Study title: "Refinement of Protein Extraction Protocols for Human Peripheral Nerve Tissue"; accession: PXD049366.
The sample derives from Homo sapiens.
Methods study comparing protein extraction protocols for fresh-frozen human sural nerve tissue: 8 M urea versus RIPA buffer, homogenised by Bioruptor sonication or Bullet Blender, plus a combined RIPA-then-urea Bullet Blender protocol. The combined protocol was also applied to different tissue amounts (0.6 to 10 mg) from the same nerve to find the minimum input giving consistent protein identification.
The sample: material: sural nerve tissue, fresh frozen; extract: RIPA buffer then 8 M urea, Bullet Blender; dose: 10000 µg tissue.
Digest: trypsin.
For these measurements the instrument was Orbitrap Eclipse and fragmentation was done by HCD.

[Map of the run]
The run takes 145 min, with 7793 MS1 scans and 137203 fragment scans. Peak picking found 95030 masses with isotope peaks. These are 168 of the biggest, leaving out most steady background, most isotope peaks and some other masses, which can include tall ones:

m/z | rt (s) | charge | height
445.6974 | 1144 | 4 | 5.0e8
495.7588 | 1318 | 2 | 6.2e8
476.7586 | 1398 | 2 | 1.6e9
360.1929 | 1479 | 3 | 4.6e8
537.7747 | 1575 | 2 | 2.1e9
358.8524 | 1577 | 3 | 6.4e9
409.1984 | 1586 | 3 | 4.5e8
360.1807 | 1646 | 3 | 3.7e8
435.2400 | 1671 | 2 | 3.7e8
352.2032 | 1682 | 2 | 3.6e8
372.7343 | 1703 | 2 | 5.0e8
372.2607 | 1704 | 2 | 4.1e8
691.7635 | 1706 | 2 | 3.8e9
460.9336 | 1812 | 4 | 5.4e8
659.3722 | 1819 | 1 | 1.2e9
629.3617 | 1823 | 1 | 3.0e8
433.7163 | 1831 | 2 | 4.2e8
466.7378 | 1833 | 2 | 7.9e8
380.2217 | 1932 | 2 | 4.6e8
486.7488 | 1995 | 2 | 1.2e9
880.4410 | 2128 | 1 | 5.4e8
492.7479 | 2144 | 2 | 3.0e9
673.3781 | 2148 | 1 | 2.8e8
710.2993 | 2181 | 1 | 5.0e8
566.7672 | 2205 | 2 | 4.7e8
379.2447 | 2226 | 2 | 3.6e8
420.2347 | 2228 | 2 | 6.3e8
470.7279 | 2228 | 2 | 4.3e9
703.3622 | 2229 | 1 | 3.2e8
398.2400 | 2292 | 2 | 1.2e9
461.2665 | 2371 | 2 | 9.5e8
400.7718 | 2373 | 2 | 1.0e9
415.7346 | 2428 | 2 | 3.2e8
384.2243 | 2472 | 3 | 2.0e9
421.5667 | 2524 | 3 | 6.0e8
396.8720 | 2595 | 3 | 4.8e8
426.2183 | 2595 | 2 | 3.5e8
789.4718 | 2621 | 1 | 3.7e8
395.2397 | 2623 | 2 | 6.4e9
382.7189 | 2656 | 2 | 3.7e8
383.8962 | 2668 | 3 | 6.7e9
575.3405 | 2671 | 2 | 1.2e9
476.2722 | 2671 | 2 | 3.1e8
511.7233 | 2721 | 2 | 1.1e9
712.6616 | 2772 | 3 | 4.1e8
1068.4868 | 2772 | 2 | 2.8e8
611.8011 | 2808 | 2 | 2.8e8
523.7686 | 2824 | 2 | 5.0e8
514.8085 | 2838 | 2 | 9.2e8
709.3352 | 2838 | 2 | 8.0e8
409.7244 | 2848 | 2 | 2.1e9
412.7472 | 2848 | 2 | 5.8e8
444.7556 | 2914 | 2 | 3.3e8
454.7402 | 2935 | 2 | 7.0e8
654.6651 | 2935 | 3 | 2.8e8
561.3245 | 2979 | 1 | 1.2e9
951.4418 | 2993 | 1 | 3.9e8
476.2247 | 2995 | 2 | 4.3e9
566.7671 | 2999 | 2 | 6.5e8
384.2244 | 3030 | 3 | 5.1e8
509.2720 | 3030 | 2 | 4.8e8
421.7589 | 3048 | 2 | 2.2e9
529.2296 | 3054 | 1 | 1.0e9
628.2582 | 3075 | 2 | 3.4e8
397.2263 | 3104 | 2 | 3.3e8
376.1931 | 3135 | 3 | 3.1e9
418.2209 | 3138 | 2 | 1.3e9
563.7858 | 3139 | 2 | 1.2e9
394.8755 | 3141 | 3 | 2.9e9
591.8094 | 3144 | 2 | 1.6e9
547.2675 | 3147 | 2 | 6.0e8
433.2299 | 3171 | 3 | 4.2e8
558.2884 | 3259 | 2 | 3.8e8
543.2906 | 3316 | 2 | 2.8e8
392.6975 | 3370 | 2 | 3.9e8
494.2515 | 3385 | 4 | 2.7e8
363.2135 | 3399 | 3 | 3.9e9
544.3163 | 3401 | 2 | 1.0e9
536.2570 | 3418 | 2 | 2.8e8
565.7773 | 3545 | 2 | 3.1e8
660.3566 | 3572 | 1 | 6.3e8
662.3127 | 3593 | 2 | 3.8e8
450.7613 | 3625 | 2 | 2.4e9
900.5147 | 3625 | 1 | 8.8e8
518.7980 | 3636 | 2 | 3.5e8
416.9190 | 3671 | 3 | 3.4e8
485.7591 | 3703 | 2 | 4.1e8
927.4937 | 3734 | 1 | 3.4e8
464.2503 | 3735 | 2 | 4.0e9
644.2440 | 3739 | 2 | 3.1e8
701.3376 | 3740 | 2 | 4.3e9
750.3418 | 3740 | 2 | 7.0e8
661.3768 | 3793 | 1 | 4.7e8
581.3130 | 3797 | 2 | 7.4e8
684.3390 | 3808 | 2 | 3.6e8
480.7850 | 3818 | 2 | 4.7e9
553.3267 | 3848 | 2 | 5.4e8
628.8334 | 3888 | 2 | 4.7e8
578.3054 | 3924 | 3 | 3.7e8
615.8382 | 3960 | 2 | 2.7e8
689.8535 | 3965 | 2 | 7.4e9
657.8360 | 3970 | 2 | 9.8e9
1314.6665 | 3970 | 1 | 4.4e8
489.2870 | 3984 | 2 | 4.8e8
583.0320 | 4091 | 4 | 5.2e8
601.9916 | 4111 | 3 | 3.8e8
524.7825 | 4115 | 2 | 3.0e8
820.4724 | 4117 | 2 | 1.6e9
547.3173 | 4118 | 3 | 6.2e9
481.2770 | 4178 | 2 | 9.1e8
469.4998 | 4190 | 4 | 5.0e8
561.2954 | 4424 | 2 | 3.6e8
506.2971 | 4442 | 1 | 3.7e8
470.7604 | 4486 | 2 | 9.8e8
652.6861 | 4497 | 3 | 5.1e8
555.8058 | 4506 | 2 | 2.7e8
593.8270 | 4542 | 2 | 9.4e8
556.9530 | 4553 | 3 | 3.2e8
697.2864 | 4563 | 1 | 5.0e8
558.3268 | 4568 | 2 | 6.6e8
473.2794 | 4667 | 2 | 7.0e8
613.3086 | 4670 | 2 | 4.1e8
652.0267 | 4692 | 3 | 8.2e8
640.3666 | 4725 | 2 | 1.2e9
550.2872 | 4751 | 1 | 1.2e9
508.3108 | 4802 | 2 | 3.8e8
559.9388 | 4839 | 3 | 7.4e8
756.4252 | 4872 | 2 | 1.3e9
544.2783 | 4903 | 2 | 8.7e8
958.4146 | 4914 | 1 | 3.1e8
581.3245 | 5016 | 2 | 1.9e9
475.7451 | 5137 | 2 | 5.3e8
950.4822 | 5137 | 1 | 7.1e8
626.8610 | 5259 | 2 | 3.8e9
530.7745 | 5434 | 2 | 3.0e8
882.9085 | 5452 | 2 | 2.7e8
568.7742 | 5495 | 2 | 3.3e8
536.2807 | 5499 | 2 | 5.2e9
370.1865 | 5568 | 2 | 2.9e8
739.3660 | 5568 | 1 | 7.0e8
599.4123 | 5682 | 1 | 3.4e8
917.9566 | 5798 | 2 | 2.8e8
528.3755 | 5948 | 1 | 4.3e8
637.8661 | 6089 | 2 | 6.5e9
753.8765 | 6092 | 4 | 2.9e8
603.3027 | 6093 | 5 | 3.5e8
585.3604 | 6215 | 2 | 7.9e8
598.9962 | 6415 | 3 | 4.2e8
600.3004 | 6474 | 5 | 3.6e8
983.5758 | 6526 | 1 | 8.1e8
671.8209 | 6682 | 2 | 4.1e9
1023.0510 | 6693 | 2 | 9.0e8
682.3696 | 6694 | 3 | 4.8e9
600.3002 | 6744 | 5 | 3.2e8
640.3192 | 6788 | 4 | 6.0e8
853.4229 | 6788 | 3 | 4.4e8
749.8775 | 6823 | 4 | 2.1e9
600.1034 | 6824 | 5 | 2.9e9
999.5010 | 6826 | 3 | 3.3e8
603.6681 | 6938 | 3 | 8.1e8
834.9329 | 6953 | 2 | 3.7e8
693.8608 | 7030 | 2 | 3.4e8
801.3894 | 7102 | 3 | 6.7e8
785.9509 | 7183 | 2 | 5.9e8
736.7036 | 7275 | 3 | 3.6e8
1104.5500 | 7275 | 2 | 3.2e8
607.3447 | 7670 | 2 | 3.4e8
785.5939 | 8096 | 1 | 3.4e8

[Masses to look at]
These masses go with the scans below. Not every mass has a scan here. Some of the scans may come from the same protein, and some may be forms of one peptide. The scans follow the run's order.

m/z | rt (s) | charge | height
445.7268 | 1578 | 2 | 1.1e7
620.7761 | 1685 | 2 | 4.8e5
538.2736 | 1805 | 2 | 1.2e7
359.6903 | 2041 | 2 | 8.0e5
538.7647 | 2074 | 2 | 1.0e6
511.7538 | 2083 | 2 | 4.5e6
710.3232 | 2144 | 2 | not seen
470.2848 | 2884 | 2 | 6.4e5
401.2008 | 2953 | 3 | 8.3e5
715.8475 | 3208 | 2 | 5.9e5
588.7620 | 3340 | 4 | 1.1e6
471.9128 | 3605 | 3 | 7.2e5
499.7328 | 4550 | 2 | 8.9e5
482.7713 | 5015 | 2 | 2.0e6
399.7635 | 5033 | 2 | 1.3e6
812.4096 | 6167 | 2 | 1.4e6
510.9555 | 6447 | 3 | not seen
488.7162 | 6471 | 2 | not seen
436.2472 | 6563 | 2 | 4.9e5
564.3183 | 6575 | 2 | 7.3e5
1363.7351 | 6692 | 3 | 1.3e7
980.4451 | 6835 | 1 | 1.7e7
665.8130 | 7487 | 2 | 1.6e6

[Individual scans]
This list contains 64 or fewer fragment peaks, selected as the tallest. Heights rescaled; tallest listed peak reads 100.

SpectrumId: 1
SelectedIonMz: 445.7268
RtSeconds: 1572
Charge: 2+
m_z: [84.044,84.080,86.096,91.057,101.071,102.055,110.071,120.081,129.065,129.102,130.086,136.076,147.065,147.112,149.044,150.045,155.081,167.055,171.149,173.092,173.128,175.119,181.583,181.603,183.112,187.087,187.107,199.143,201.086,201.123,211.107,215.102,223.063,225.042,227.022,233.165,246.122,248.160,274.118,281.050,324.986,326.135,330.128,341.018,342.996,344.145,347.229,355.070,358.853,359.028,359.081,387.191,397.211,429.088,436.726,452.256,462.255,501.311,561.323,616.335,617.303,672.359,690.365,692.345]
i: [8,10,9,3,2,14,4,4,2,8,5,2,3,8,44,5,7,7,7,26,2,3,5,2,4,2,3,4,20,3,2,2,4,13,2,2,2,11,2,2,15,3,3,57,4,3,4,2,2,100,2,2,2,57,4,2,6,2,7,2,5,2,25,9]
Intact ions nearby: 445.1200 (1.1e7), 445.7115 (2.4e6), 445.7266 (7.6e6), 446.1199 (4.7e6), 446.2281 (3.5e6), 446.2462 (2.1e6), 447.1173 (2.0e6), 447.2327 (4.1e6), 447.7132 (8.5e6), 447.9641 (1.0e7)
Assignments:
- y1, 147.112
- y2, 248.160
- y3, 347.229
- y4, 462.255
- y5, 561.323
- y6, 690.365
- b2, 201.086
- b3, 330.128
- y1-H2O, 129.102
- y1-NH3, 130.086
- y6-H2O, 672.359
- a2, 173.092
- int(EVD-H2O), 326.135
- int(EVD), 344.145
- imm(E-H2O), 84.044
- imm(K-NH3), 84.080
- imm(E), 102.055
Rank 1: AEEVDVTK
Estimated probability: 0.99
Protein: Microtubule-associated protein 1B (MAP1B, P46821)

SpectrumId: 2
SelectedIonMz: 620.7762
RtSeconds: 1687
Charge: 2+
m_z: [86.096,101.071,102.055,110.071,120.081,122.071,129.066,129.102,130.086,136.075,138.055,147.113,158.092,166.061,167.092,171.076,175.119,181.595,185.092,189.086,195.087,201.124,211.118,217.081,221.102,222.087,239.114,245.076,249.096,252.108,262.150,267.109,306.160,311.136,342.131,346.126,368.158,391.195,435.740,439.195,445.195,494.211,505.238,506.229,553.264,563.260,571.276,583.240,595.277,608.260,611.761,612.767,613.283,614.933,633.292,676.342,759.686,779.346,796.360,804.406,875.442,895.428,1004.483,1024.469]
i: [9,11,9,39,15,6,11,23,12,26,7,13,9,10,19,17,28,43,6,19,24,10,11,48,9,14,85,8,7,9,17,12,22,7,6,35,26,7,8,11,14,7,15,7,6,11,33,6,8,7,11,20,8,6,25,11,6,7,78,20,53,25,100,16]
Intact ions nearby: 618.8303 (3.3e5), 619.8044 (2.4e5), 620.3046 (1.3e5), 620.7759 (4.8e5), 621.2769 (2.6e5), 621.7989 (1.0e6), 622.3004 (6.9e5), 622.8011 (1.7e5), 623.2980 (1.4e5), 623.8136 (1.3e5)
Assignments:
- y1, 175.119
- y2, 262.150
- y3, 391.195
- y4, 505.238
- y5, 633.292
- y6, 796.360
- y7, 895.428
- y8, 1024.469
- b2, 217.081
- b3, 346.126
- b4, 445.195
- b5, 608.260
- y1-NH3, 158.092
- a2, 189.086
- imm(Q), 101.071
- imm(E), 102.055
- imm(Y), 136.075
Rank 1: TDEVYQNESR
Estimated probability: 0.99
Protein: Myoferlin (MYOF, Q9NZM1)

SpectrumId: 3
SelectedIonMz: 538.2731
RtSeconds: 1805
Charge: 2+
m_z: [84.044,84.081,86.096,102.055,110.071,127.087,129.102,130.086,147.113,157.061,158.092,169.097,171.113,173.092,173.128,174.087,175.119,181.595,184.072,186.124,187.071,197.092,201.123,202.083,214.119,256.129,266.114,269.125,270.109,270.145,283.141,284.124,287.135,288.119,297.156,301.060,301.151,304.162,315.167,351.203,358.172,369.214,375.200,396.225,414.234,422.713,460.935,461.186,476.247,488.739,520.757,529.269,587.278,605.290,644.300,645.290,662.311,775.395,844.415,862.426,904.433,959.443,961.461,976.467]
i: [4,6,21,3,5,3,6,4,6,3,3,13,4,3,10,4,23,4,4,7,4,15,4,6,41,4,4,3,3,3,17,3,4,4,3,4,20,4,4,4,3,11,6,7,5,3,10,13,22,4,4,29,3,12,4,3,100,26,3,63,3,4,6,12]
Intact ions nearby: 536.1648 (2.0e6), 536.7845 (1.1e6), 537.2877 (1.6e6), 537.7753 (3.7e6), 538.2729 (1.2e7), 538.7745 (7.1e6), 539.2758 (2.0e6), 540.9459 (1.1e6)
Assignments:
- y1, 175.119
- y2, 304.162
- y3, 375.200
- y4, 476.247
- y5, 605.290
- y6, 662.311
- y7, 775.395
- y8, 862.426
- y9, 976.467
- y9^2, 488.739
- b2, 214.119
- b3, 301.151
- b4, 414.234
- y1-NH3, 158.092
- y2-NH3, 287.135
- y3-NH3, 358.172
- y5-H2O, 587.278
- y6-H2O, 644.300
- y6-NH3, 645.290
- y8-H2O, 844.415
- y8-H2O^2, 422.713
- y9-NH3, 959.443
- b2-NH3, 197.092
- b3-H2O, 283.141
- b3-NH3, 284.124
- b4-H2O, 396.225
- a2, 186.124
- precursor-H2O^2, 529.269
- int(LG), 171.113
- int(TA), 173.092
- int(SL-CO), 173.128
- int(NS-CO), 174.087
- int(NS-H2O), 184.072
- int(GE), 187.071
- int(SL), 201.123
- int(NS), 202.083
- int(GET-H2O), 270.109
- int(GET), 288.119
- int(NSL-H2O), 297.156
- int(NSL), 315.167
- imm(E-H2O), 84.044
- imm(L/I), 86.096
- imm(E), 102.055
Rank 1: VNSLGETAER
Estimated probability: 0.99
Protein: Spectrin alpha chain, non-erythrocytic 1 (SPTAN1, Q13813)

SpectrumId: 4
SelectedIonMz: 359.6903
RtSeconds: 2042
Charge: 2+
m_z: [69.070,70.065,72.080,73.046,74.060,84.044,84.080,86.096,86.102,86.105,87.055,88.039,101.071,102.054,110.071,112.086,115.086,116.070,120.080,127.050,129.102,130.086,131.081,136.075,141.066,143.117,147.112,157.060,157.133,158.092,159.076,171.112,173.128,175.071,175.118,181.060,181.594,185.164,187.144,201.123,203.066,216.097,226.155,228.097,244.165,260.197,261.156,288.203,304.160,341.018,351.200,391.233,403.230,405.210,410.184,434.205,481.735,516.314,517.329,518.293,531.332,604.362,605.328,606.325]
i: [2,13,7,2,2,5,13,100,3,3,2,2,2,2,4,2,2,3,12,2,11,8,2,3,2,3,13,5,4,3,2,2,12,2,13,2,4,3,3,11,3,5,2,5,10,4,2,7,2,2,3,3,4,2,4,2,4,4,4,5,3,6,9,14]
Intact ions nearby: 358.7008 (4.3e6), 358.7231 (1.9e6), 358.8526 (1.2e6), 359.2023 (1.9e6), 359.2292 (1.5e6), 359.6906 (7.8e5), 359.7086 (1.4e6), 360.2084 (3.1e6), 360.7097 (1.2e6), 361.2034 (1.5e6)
Assignments: no ion series assigned
Rank 1: unknown

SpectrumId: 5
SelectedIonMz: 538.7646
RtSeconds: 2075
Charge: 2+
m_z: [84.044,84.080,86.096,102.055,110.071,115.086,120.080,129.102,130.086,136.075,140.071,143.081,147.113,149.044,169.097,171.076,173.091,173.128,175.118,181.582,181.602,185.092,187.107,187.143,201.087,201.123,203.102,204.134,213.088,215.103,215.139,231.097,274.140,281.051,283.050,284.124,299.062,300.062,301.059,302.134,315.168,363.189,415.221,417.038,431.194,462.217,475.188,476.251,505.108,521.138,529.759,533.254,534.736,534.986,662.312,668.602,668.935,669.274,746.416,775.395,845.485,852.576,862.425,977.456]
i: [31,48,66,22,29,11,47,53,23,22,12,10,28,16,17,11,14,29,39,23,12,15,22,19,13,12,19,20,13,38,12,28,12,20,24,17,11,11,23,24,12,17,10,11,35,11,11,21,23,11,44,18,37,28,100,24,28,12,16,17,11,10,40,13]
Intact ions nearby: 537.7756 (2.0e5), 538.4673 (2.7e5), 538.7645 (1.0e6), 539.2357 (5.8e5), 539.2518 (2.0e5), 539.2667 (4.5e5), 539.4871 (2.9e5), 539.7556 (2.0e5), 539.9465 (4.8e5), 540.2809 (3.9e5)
Relative to scan 3, the neutral mass is about 0.98 Da heavier. Recurring here: that scan's y1, y4, y6, y7 and y8. Shifted by that mass: that scan's b2 to 215.103, b3 to 302.134, b4 to 415.221, y9 to 977.456.
Assignments:
- y1, 175.118
- y4, 476.251
- y6, 662.312
- y7, 775.395
- y8, 862.425
- y9, 977.456
- b2, 215.103
- b3, 302.134
- b4, 415.221
- b3-H2O, 284.124
- a2, 187.107
- a3, 274.140
- precursor-H2O^2, 529.759
- imm(E-H2O), 84.044
- imm(L/I), 86.096
- imm(E), 102.055
Rank 1: VN(+0.98)SLGETAER
Estimated probability: 0.99
Protein: Spectrin alpha chain, non-erythrocytic 1 (SPTAN1, Q13813)

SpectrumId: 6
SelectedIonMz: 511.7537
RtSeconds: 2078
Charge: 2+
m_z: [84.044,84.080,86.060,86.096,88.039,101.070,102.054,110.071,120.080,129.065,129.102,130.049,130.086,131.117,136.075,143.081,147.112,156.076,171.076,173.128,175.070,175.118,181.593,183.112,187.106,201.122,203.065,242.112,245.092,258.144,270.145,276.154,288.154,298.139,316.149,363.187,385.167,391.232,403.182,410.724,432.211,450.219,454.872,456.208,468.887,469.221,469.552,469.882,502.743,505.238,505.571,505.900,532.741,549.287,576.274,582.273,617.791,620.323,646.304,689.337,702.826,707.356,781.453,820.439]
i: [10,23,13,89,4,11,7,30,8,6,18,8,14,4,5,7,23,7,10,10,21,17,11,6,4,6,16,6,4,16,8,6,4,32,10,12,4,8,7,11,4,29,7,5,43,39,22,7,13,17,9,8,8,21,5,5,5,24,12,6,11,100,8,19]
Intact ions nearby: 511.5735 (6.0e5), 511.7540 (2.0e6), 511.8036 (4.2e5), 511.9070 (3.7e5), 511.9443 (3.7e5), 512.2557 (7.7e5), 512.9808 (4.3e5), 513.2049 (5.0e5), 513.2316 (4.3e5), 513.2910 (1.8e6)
Assignments:
- y1, 147.112
- y2, 276.154
- y3, 363.187
- y4, 450.219
- y5, 549.287
- y6, 620.323
- y7, 707.356
- y8, 820.439
- y8^2, 410.724
- b2, 203.065
- b3, 316.149
- b4, 403.182
- y1-H2O, 129.102
- y1-NH3, 130.086
- y2-H2O, 258.144
- y4-H2O, 432.211
- y7-H2O, 689.337
- b3-H2O, 298.139
- b4-H2O, 385.167
- b5-H2O, 456.208
- a1, 88.039
- a2, 175.070
- a3, 288.154
- precursor-H2O^2, 502.743
- int(SI-CO), 173.128
- int(SI-H2O), 183.112
- int(VS), 187.106
- int(SI), 201.122
- imm(E-H2O), 84.044
- imm(K-NH3), 84.080
- imm(L/I), 86.096
- imm(E), 102.054
Rank 1: DSISAVSSEK
Estimated probability: 0.99
Protein: Microtubule-associated protein 1B (MAP1B, P46821)

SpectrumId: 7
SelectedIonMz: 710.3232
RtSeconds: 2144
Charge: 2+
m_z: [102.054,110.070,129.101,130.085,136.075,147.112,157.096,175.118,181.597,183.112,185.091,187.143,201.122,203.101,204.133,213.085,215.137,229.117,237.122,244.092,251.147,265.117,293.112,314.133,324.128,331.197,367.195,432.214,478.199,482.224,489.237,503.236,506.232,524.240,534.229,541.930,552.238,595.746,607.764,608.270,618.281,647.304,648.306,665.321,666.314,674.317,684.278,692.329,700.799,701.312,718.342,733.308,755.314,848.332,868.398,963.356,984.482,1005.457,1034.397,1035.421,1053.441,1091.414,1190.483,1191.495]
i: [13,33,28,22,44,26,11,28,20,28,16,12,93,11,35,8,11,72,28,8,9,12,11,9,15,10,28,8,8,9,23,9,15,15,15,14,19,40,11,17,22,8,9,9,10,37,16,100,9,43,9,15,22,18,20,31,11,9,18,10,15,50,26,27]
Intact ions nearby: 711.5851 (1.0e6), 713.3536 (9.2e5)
Assignments:
- y1, 147.112
- y2, 204.133
- y3, 367.195
- y4, 482.224
- y6, 684.278
- y7, 755.314
- y8, 868.398
- y9, 1005.457
- y9^2, 503.236
- b2, 229.117
- b5, 552.238
- b6, 665.321
- b10, 1053.441
- y1-H2O, 129.101
- y1-NH3, 130.085
- b5-H2O, 534.229
- b6-H2O, 647.304
- b7-H2O, 718.342
- b10-H2O, 1035.421
- a1, 102.054
- a2, 201.122
- a5, 524.240
- precursor-H2O^2, 701.312
- int(HL), 251.147
- int(EGH), 324.128
- imm(H), 110.070
- imm(Y), 136.075
Rank 1: EVEGHLASDDYGK
Estimated probability: 0.99
Protein: Spectrin alpha chain, non-erythrocytic 1 (SPTAN1, Q13813)

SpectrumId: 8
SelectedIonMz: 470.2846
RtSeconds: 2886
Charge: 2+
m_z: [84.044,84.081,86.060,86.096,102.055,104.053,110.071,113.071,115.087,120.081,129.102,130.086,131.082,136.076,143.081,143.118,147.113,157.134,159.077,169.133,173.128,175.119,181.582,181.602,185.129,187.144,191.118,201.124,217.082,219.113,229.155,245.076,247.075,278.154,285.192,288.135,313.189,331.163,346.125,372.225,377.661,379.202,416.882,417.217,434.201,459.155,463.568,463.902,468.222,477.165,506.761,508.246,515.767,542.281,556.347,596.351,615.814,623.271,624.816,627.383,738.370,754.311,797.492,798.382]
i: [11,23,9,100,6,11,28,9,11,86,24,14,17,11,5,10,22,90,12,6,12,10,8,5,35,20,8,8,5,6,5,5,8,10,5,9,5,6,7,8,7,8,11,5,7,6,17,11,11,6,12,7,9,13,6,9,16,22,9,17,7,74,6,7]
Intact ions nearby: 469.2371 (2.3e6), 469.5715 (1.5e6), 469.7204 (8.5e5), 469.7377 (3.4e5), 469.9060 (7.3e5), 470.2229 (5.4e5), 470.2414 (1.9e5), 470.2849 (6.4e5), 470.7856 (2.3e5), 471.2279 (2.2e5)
Assignments:
- y1, 147.113
- y4, 372.225
- y6, 556.347
- y7, 627.383
- y9, 797.492
- b2, 143.081
- b4, 313.189
- y1-H2O, 129.102
- y1-NH3, 130.086
- y2-NH3, 201.124
- a2, 115.087
- a4, 285.192
- imm(K-NH3), 84.081
- imm(L/I), 86.096
Rank 1: AAGIAAIGPAK
Estimated probability: 0.80
Protein: Microtubule-associated protein 1B (MAP1B, P46821), if the peptide is right

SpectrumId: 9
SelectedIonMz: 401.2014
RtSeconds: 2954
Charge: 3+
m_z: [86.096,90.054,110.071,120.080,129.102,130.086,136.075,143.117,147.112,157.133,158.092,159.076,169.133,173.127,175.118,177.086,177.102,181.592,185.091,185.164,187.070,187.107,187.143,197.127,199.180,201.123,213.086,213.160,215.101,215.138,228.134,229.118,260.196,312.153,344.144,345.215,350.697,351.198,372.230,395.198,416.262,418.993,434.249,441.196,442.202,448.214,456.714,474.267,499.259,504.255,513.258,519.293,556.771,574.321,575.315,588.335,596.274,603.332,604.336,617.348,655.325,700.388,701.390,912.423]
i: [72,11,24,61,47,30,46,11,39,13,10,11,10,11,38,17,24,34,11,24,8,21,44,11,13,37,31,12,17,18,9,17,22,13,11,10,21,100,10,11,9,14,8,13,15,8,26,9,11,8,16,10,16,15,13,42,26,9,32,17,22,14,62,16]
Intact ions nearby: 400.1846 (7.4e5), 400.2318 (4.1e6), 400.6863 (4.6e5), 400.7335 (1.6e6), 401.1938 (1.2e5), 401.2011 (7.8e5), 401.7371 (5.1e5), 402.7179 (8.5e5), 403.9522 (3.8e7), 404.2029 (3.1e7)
Assignments:
- y1, 90.054
- y2, 177.086
- b3, 395.198
- b8, 912.423
- b8^2, 456.714
- b9^2, 513.258
- b10^2, 556.771
- y2-H2O, 159.076
- b9-H2O^2, 504.255
- imm(L/I), 86.096
- imm(H), 110.071
Rank 1: KHEALMSDLSA
Estimated probability: 0.55
Protein: Spectrin alpha chain, non-erythrocytic 1 (SPTAN1, Q13813), if the peptide is right

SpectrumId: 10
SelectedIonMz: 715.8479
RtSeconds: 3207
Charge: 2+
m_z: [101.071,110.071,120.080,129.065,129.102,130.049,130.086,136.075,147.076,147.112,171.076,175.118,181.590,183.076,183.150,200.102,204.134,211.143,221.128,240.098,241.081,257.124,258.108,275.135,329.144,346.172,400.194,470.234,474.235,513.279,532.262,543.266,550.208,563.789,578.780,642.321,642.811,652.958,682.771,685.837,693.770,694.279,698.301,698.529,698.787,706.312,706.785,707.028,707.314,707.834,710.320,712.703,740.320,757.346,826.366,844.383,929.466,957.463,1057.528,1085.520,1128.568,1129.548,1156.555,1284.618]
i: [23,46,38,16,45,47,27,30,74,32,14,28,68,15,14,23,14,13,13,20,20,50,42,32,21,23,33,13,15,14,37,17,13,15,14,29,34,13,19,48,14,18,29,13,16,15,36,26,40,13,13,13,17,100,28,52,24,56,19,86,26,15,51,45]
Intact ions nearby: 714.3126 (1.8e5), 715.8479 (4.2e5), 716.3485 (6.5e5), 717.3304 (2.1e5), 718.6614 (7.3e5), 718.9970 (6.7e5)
Assignments:
- y1, 147.076
- y2, 275.135
- y3, 346.172
- y4, 474.235
- b3, 400.194
- b4, 513.279
- b5, 642.321
- b6, 757.346
- b7, 844.383
- b8, 957.463
- b9, 1085.520
- b9^2, 543.266
- b10, 1156.555
- b10^2, 578.780
- b11, 1284.618
- b11^2, 642.811
- y1-H2O, 129.065
- y1-NH3, 130.049
- y2-H2O, 257.124
- y2-NH3, 258.108
- y3-NH3, 329.144
- b6-NH3, 740.320
- b7-H2O, 826.366
- b8-H2O^2, 470.234
- a8, 929.466
- a9, 1057.528
- a10, 1128.568
- int(QA), 200.102
- imm(Q), 101.071
Rank 1: RQDLEDSLQAQQ
Estimated probability: 0.99
Protein: Spectrin alpha chain, non-erythrocytic 1 (SPTAN1, Q13813)

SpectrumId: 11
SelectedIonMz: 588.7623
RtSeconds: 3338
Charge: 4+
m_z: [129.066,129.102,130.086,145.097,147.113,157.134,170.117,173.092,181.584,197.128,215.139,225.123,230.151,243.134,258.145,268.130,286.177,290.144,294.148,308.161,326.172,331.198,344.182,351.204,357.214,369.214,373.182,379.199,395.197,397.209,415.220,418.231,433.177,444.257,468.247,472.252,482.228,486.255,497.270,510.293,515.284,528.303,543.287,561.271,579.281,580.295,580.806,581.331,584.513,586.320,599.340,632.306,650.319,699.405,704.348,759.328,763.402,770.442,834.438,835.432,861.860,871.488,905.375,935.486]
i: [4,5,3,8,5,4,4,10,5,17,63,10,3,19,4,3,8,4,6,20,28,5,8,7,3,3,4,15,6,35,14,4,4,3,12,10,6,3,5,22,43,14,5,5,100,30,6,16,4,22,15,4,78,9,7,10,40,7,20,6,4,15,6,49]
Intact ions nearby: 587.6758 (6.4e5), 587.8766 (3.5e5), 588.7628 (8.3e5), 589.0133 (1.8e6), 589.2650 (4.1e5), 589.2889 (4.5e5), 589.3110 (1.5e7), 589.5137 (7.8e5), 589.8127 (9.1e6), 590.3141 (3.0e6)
Assignments:
- y1, 147.113
- y6, 704.348
- y15^2, 861.860
- y16^2, 905.375
- b3, 373.182
- b4, 472.252
- b5, 543.287
- b14^2, 759.328
- y1-H2O, 129.102
- y1-NH3, 130.086
- y2-H2O, 258.145
- a4, 444.257
Rank 1: RESVASGDDRAEEDMDEAIEK
Estimated probability: 0.90
Protein: Microtubule-associated protein 1B (MAP1B, P46821)
Likely interfering peptide: EITALAPSTM(+15.99)K/2 at m/z 589.31, with b2 243.134, y2 294.148, b3 344.182, y3 395.197, b4 415.220, y4 482.228, b5 528.303, y5 579.281, b6 599.340, y6 650.319, y7 763.402, y8 834.438, y9 935.486

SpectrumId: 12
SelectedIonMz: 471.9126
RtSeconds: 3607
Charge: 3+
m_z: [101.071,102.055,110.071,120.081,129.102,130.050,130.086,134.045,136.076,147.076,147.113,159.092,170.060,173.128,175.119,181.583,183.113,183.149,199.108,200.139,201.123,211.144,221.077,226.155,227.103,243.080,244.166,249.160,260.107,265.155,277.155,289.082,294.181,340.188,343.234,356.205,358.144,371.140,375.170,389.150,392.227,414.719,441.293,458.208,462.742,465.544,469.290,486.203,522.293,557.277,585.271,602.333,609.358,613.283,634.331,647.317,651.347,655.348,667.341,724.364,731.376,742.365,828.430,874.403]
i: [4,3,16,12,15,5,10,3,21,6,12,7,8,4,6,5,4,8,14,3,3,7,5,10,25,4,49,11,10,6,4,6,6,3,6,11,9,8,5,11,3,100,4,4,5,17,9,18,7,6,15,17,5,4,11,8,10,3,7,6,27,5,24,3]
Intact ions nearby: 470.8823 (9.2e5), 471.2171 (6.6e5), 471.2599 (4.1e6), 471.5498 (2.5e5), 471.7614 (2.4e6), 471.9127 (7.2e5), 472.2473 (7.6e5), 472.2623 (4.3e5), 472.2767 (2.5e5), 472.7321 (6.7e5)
Assignments:
- y1, 147.076
- y7, 874.403
- b3, 356.205
- b4, 469.290
- b6, 655.348
- b11^2, 634.331
- y1-NH3, 130.050
- y6-NH3, 742.365
- y10-NH3^2, 585.271
- b7-H2O, 724.364
- a4, 441.293
- imm(Q), 101.071
- imm(H), 110.071
- imm(F), 120.081
Rank 1: RAQLADSFHLQQ
Estimated probability: 0.50
Protein: Spectrin alpha chain, non-erythrocytic 1 (SPTAN1, Q13813), if the peptide is right

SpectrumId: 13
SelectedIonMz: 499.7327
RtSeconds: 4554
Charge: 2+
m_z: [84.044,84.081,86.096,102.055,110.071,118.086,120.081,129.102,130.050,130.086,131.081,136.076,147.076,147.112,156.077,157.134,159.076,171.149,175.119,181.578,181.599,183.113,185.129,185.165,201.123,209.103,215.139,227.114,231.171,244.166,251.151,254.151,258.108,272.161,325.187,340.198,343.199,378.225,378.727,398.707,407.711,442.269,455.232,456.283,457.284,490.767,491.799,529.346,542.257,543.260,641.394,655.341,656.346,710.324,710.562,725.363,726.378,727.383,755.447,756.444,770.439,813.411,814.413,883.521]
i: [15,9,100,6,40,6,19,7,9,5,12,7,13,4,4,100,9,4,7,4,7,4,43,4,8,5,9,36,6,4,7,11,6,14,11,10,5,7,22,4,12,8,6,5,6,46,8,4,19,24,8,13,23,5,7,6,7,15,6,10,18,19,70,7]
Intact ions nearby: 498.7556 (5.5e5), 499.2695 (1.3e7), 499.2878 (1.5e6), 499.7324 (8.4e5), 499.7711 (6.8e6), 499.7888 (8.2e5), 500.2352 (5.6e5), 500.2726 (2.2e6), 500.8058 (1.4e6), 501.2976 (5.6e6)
Assignments:
- y1, 147.076
- y1-NH3, 130.050
- y2-H2O, 258.108
- imm(E-H2O), 84.044
- imm(E), 102.055
- imm(F), 120.081
Rank 1: AGTFQAFEQ
Estimated probability: 0.35
Protein: Spectrin alpha chain, non-erythrocytic 1 (SPTAN1, Q13813), if the peptide is right

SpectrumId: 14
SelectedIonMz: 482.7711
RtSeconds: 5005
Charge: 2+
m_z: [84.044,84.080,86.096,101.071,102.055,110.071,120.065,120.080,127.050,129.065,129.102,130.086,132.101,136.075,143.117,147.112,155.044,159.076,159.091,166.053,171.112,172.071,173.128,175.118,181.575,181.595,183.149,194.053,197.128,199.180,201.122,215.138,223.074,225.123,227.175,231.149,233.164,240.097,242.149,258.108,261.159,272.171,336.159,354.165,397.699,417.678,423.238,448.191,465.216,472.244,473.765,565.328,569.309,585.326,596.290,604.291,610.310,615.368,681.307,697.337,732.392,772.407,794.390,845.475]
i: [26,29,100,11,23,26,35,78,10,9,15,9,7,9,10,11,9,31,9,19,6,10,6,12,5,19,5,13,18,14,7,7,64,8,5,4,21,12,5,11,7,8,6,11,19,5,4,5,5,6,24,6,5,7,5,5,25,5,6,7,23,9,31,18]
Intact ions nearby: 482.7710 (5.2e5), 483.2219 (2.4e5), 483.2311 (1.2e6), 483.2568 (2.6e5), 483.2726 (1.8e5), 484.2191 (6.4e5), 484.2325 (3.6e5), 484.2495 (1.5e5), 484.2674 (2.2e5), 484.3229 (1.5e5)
Assignments:
- y1, 120.065
- b4, 472.244
- b5, 585.326
- b6, 732.392
- b7, 845.475
- b7^2, 423.238
- y1-H2O, 102.055
- y2-H2O, 215.138
- precursor-H2O^2, 473.765
- imm(E-H2O), 84.044
- imm(K-NH3), 84.080
- imm(L/I), 86.096
- imm(F), 120.080
Rank 1: KVEDLFLT
Estimated probability: 0.90
Protein: Spectrin alpha chain, non-erythrocytic 1 (SPTAN1, Q13813)

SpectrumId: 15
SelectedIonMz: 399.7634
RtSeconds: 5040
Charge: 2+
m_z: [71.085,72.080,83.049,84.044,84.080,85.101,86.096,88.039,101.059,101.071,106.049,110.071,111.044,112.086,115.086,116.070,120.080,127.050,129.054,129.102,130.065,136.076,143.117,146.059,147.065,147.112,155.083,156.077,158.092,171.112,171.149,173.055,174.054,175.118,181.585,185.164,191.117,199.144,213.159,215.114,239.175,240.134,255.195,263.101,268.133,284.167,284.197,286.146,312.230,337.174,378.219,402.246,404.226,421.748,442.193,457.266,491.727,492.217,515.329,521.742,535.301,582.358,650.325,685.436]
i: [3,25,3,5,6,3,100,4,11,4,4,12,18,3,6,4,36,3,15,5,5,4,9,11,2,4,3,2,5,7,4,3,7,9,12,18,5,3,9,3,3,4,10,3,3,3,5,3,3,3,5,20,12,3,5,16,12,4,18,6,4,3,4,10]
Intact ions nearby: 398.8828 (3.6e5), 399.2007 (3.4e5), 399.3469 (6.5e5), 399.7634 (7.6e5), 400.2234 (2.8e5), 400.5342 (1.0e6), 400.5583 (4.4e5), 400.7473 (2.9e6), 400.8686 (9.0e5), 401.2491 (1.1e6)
Assignments:
- y1, 175.118
- y4, 402.246
- y5, 515.329
- y7, 685.436
- b2, 171.112
- b3, 284.197
- y1-NH3, 158.092
- y2-NH3, 215.114
- a2, 143.117
- imm(L/I), 86.096
- imm(R-NH3), 112.086
Rank 1: LGILGLGR
Estimated probability: 0.70
Competing matches: LGIIGLGR, 0.25
I/L variants: identical fragment masses.
Protein: D-3-phosphoglycerate dehydrogenase (PHGDH, O43175) (or a close relative)

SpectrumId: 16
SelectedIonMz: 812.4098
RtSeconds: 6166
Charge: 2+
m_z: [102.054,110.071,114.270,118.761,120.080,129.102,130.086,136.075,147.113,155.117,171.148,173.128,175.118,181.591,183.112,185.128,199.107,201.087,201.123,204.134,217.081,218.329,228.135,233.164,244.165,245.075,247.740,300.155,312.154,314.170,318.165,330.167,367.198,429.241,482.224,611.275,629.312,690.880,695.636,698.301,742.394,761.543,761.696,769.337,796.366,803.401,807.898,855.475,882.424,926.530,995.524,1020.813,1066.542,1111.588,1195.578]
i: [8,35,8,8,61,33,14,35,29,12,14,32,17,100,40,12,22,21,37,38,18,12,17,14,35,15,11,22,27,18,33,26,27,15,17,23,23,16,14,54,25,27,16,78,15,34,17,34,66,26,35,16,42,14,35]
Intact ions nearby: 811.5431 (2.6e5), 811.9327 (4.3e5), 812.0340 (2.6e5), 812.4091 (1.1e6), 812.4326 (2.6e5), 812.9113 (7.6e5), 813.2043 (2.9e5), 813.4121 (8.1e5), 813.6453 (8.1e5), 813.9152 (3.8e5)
Assignments:
- y1, 147.113
- y2, 204.134
- y3, 367.198
- y4, 482.224
- y5, 611.275
- y6, 698.301
- y7, 769.337
- y8, 882.424
- y10, 1066.542
- y11, 1195.578
- b2, 201.123
- b3, 330.167
- b4, 429.241
- b6, 629.312
- b7, 742.394
- b8, 855.475
- b9, 926.530
- y1-H2O, 129.102
- y1-NH3, 130.086
- b2-H2O, 183.112
- b3-H2O, 312.154
- b10-H2O, 995.524
- a2, 173.128
- precursor-H2O^2, 803.401
- int(AL), 185.128
- int(EA), 201.087
- int(SE), 217.081
- int(ED), 245.075
- int(VEA), 300.155
- int(EAL), 314.170
- imm(E), 102.054
- imm(Y), 136.075
Rank 1: LSEVEALLASEDYGK
Estimated probability: 0.99
Protein: Spectrin alpha chain, non-erythrocytic 1 (SPTAN1, Q13813)

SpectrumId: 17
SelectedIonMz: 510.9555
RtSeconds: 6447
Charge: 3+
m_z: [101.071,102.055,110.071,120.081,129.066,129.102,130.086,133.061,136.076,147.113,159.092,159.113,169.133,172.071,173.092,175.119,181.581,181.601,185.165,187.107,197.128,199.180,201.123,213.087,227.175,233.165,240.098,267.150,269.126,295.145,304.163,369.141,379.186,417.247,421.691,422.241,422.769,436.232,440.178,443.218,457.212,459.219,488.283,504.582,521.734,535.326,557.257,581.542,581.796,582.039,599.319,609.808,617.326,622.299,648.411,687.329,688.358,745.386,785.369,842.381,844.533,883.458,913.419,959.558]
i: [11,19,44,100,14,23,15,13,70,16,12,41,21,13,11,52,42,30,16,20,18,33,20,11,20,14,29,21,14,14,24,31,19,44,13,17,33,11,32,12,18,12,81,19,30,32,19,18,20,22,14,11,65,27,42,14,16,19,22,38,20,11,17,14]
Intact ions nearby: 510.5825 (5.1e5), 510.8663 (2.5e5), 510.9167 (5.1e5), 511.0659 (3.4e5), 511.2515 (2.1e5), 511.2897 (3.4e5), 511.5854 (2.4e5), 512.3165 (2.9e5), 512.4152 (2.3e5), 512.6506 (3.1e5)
Assignments:
- y1, 147.113
- y3, 422.241
- y4, 535.326
- y5, 648.411
- y7, 844.533
- y7^2, 422.769
- y8, 959.558
- b2, 187.107
- b5, 459.219
- b7, 687.329
- b9, 883.458
- y1-H2O, 129.102
- y1-NH3, 130.086
- a2, 159.113
- imm(Q), 101.071
- imm(F), 120.081
Rank 1: SVGNTIDPVILFQK
Estimated probability: 0.99
Protein: Microtubule-associated protein 1B (MAP1B, P46821)

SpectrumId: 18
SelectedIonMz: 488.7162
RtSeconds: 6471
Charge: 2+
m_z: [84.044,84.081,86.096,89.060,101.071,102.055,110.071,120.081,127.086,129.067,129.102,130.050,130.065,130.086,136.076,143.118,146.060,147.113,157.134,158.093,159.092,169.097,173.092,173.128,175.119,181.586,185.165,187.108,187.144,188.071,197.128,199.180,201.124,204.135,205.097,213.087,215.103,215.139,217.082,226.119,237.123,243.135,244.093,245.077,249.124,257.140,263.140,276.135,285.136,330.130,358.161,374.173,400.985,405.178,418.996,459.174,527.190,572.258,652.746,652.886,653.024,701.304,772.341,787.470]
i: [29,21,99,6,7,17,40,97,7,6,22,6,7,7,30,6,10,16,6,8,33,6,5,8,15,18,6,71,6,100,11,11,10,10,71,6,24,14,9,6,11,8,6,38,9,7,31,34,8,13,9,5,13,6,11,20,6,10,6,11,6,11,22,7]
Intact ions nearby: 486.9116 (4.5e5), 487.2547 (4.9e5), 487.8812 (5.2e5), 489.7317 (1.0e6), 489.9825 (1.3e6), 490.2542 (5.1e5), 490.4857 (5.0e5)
Assignments:
- y1, 205.097
- y2, 276.135
- y3, 405.178
- b2, 215.103
- b3, 330.130
- b4, 459.174
- b5, 572.258
- b6, 701.304
- b7, 772.341
- a2, 187.108
- int(DEI), 358.161
- imm(E-H2O), 84.044
- imm(L/I), 86.096
- imm(E), 102.055
- imm(W), 159.092
Rank 1: DVDEIEAW
Estimated probability: 0.99
Protein: Spectrin alpha chain, non-erythrocytic 1 (SPTAN1, Q13813)

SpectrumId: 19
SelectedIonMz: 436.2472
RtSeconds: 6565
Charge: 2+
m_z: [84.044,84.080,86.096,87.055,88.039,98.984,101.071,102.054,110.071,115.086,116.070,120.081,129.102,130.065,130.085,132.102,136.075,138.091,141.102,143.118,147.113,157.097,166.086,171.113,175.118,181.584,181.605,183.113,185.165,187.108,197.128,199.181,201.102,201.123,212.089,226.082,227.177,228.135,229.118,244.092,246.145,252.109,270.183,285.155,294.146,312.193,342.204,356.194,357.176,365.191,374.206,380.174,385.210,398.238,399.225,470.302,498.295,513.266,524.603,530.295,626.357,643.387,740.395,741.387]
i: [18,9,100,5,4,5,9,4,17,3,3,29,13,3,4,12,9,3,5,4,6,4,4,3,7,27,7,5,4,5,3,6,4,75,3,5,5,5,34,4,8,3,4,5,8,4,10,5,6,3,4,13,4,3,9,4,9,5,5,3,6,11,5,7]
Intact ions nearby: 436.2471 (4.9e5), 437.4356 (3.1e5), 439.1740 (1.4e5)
Assignments:
- y1, 132.102
- y2, 246.145
- y3, 374.206
- y5, 530.295
- y6, 643.387
- b2, 229.118
- b3, 342.204
- b4, 399.225
- b5, 498.295
- b6, 626.357
- b7, 740.395
- y2-H2O, 228.135
- y3-H2O, 356.194
- y3-NH3, 357.176
- y5-NH3, 513.266
- a1, 88.039
- a2, 201.123
- a5, 470.302
- int(GV-CO), 129.102
- int(IG-CO), 143.118
- int(GV), 157.097
- int(IG), 171.113
- int(LI-CO), 199.181
- int(LI), 227.177
- int(IGV), 270.183
- int(GVQ), 285.155
- int(IGVQ), 398.238
- imm(Q-NH3), 84.044
- imm(L/I), 86.096
- imm(N), 87.055
- imm(Q), 101.071
Rank 1: DLIGVQNL
Estimated probability: 0.99
Protein: Spectrin alpha chain, non-erythrocytic 1 (SPTAN1, Q13813)

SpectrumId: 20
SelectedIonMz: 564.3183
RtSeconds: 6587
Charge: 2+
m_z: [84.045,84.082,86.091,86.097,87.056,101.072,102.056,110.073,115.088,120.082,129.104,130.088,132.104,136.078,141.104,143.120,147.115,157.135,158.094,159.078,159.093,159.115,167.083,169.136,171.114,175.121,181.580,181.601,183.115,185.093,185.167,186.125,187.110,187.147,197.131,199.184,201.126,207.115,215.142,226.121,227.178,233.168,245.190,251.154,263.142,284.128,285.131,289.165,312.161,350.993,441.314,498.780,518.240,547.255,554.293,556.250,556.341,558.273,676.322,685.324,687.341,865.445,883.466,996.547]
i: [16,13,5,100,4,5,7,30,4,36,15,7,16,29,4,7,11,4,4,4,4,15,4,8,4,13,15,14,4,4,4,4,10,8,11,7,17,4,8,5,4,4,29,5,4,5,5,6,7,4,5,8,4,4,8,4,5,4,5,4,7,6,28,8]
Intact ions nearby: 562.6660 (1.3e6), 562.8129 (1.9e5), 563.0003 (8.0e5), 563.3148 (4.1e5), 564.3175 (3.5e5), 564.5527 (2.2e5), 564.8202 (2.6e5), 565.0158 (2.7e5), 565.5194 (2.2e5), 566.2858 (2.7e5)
Relative to scan 17, this peptide measures about 403.22 Da lighter. The peaks in common include scan 17's b2, b7 and b9. Shifted by that mass: that scan's y4 to 132.104 (y1 here), y5 to 245.190 (y2 here), y7 to 441.314 (y4 here), y8 to 556.341 (y5 here).
Assignments:
- y1, 132.104
- y2, 245.190
- y4, 441.314
- y5, 556.341
- b2, 187.110
- b7, 687.341
- b9, 883.466
- b10, 996.547
- y2-H2O, 227.178
- b3-H2O, 226.121
- b9-H2O, 865.445
- a2, 159.115
- int(DPV), 312.161
- imm(L/I), 86.097
- imm(N), 87.056
Rank 1: SVGNTIDPVIL
Estimated probability: 0.99
Protein: Microtubule-associated protein 1B (MAP1B, P46821)

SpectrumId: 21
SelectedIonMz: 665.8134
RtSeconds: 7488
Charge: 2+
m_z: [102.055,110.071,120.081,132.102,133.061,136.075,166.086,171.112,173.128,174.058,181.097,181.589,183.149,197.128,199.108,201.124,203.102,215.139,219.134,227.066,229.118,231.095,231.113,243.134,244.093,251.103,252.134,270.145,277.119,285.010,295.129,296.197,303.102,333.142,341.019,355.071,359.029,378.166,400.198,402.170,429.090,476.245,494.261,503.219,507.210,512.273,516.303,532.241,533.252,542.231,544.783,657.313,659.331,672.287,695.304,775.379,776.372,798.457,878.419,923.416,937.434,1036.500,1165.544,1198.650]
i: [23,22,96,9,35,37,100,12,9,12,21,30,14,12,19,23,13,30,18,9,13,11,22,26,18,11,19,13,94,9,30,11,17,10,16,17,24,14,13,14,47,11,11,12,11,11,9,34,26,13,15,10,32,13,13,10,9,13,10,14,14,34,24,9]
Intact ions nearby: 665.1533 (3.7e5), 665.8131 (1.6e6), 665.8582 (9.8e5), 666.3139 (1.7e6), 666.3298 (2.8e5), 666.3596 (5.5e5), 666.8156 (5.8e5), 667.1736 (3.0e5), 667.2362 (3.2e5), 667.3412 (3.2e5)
Assignments:
- y1, 166.086
- y2, 295.129
- y5, 672.287
- b2, 243.134
- b5, 512.273
- b8, 937.434
- b9, 1036.500
- b10, 1165.544
- y2-H2O, 277.119
- b5-H2O, 494.261
- a1, 102.055
- a2, 215.139
- int(PT-CO), 171.112
- int(PT-H2O), 181.097
- int(PT), 199.108
- int(VE-CO), 201.124
- int(VE), 229.118
- int(PTA-H2O), 252.134
- int(PTA), 270.145
- int(DYV), 378.166
- int(DYVE), 507.210
- int(PTAFD), 532.241
- int(PTAFDY), 695.304
- imm(F), 120.081
- imm(Y), 136.075
Rank 1: ELPTAFDYVEF
Estimated probability: 0.99
Protein: Spectrin alpha chain, non-erythrocytic 1 (SPTAN1, Q13813)

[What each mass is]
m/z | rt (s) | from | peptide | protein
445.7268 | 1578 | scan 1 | AEEVDVTK | MAP1B
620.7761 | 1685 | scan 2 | TDEVYQNESR | MYOF
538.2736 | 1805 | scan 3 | VNSLGETAER | SPTAN1
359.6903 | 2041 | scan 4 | unassigned | -
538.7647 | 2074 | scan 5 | VN(+0.98)SLGETAER | SPTAN1
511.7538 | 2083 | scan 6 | DSISAVSSEK | MAP1B
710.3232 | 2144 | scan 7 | EVEGHLASDDYGK | SPTAN1
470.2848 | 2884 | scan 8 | AAGIAAIGPAK (uncertain) | MAP1B, if the peptide is right
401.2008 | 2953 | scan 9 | KHEALMSDLSA (uncertain) | SPTAN1, if the peptide is right
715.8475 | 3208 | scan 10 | RQDLEDSLQAQQ | SPTAN1
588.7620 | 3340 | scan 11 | RESVASGDDRAEEDMDEAIEK | MAP1B
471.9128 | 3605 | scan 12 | RAQLADSFHLQQ (uncertain) | SPTAN1, if the peptide is right
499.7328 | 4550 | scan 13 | AGTFQAFEQ (only a guess) | SPTAN1, if the peptide is right
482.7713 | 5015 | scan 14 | KVEDLFLT | SPTAN1
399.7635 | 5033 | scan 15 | LGILGLGR (I or L uncertain) | PHGDH (or a close relative)
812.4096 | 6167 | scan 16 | LSEVEALLASEDYGK | SPTAN1
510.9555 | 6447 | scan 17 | SVGNTIDPVILFQK | MAP1B
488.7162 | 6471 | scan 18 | DVDEIEAW | SPTAN1
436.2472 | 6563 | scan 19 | DLIGVQNL | SPTAN1
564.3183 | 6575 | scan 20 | SVGNTIDPVIL | MAP1B
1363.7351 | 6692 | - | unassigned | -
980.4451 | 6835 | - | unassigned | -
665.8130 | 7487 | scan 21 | ELPTAFDYVEF | SPTAN1

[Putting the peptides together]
- Scans 1, 6, 11, 17 and 20: 5 peptides of Microtubule-associated protein 1B (MAP1B, P46821). These scans cover residues 401-414, 845-852, 990-1010 and 1241-1250 of its 2468 residues. Scan 8 may belong here too.
- Scans 3, 5, 7, 10, 14, 16, 18, 19 and 21: 8 peptides of Spectrin alpha chain, non-erythrocytic 1 (SPTAN1, Q13813). These scans cover residues 696-708, 815-822, 883-894, 1289-1298, 1559-1566, 1674-1688, 2088-2095 and 2455-2465 of its 2472 residues. Scans 9, 12 and 13 may belong here too.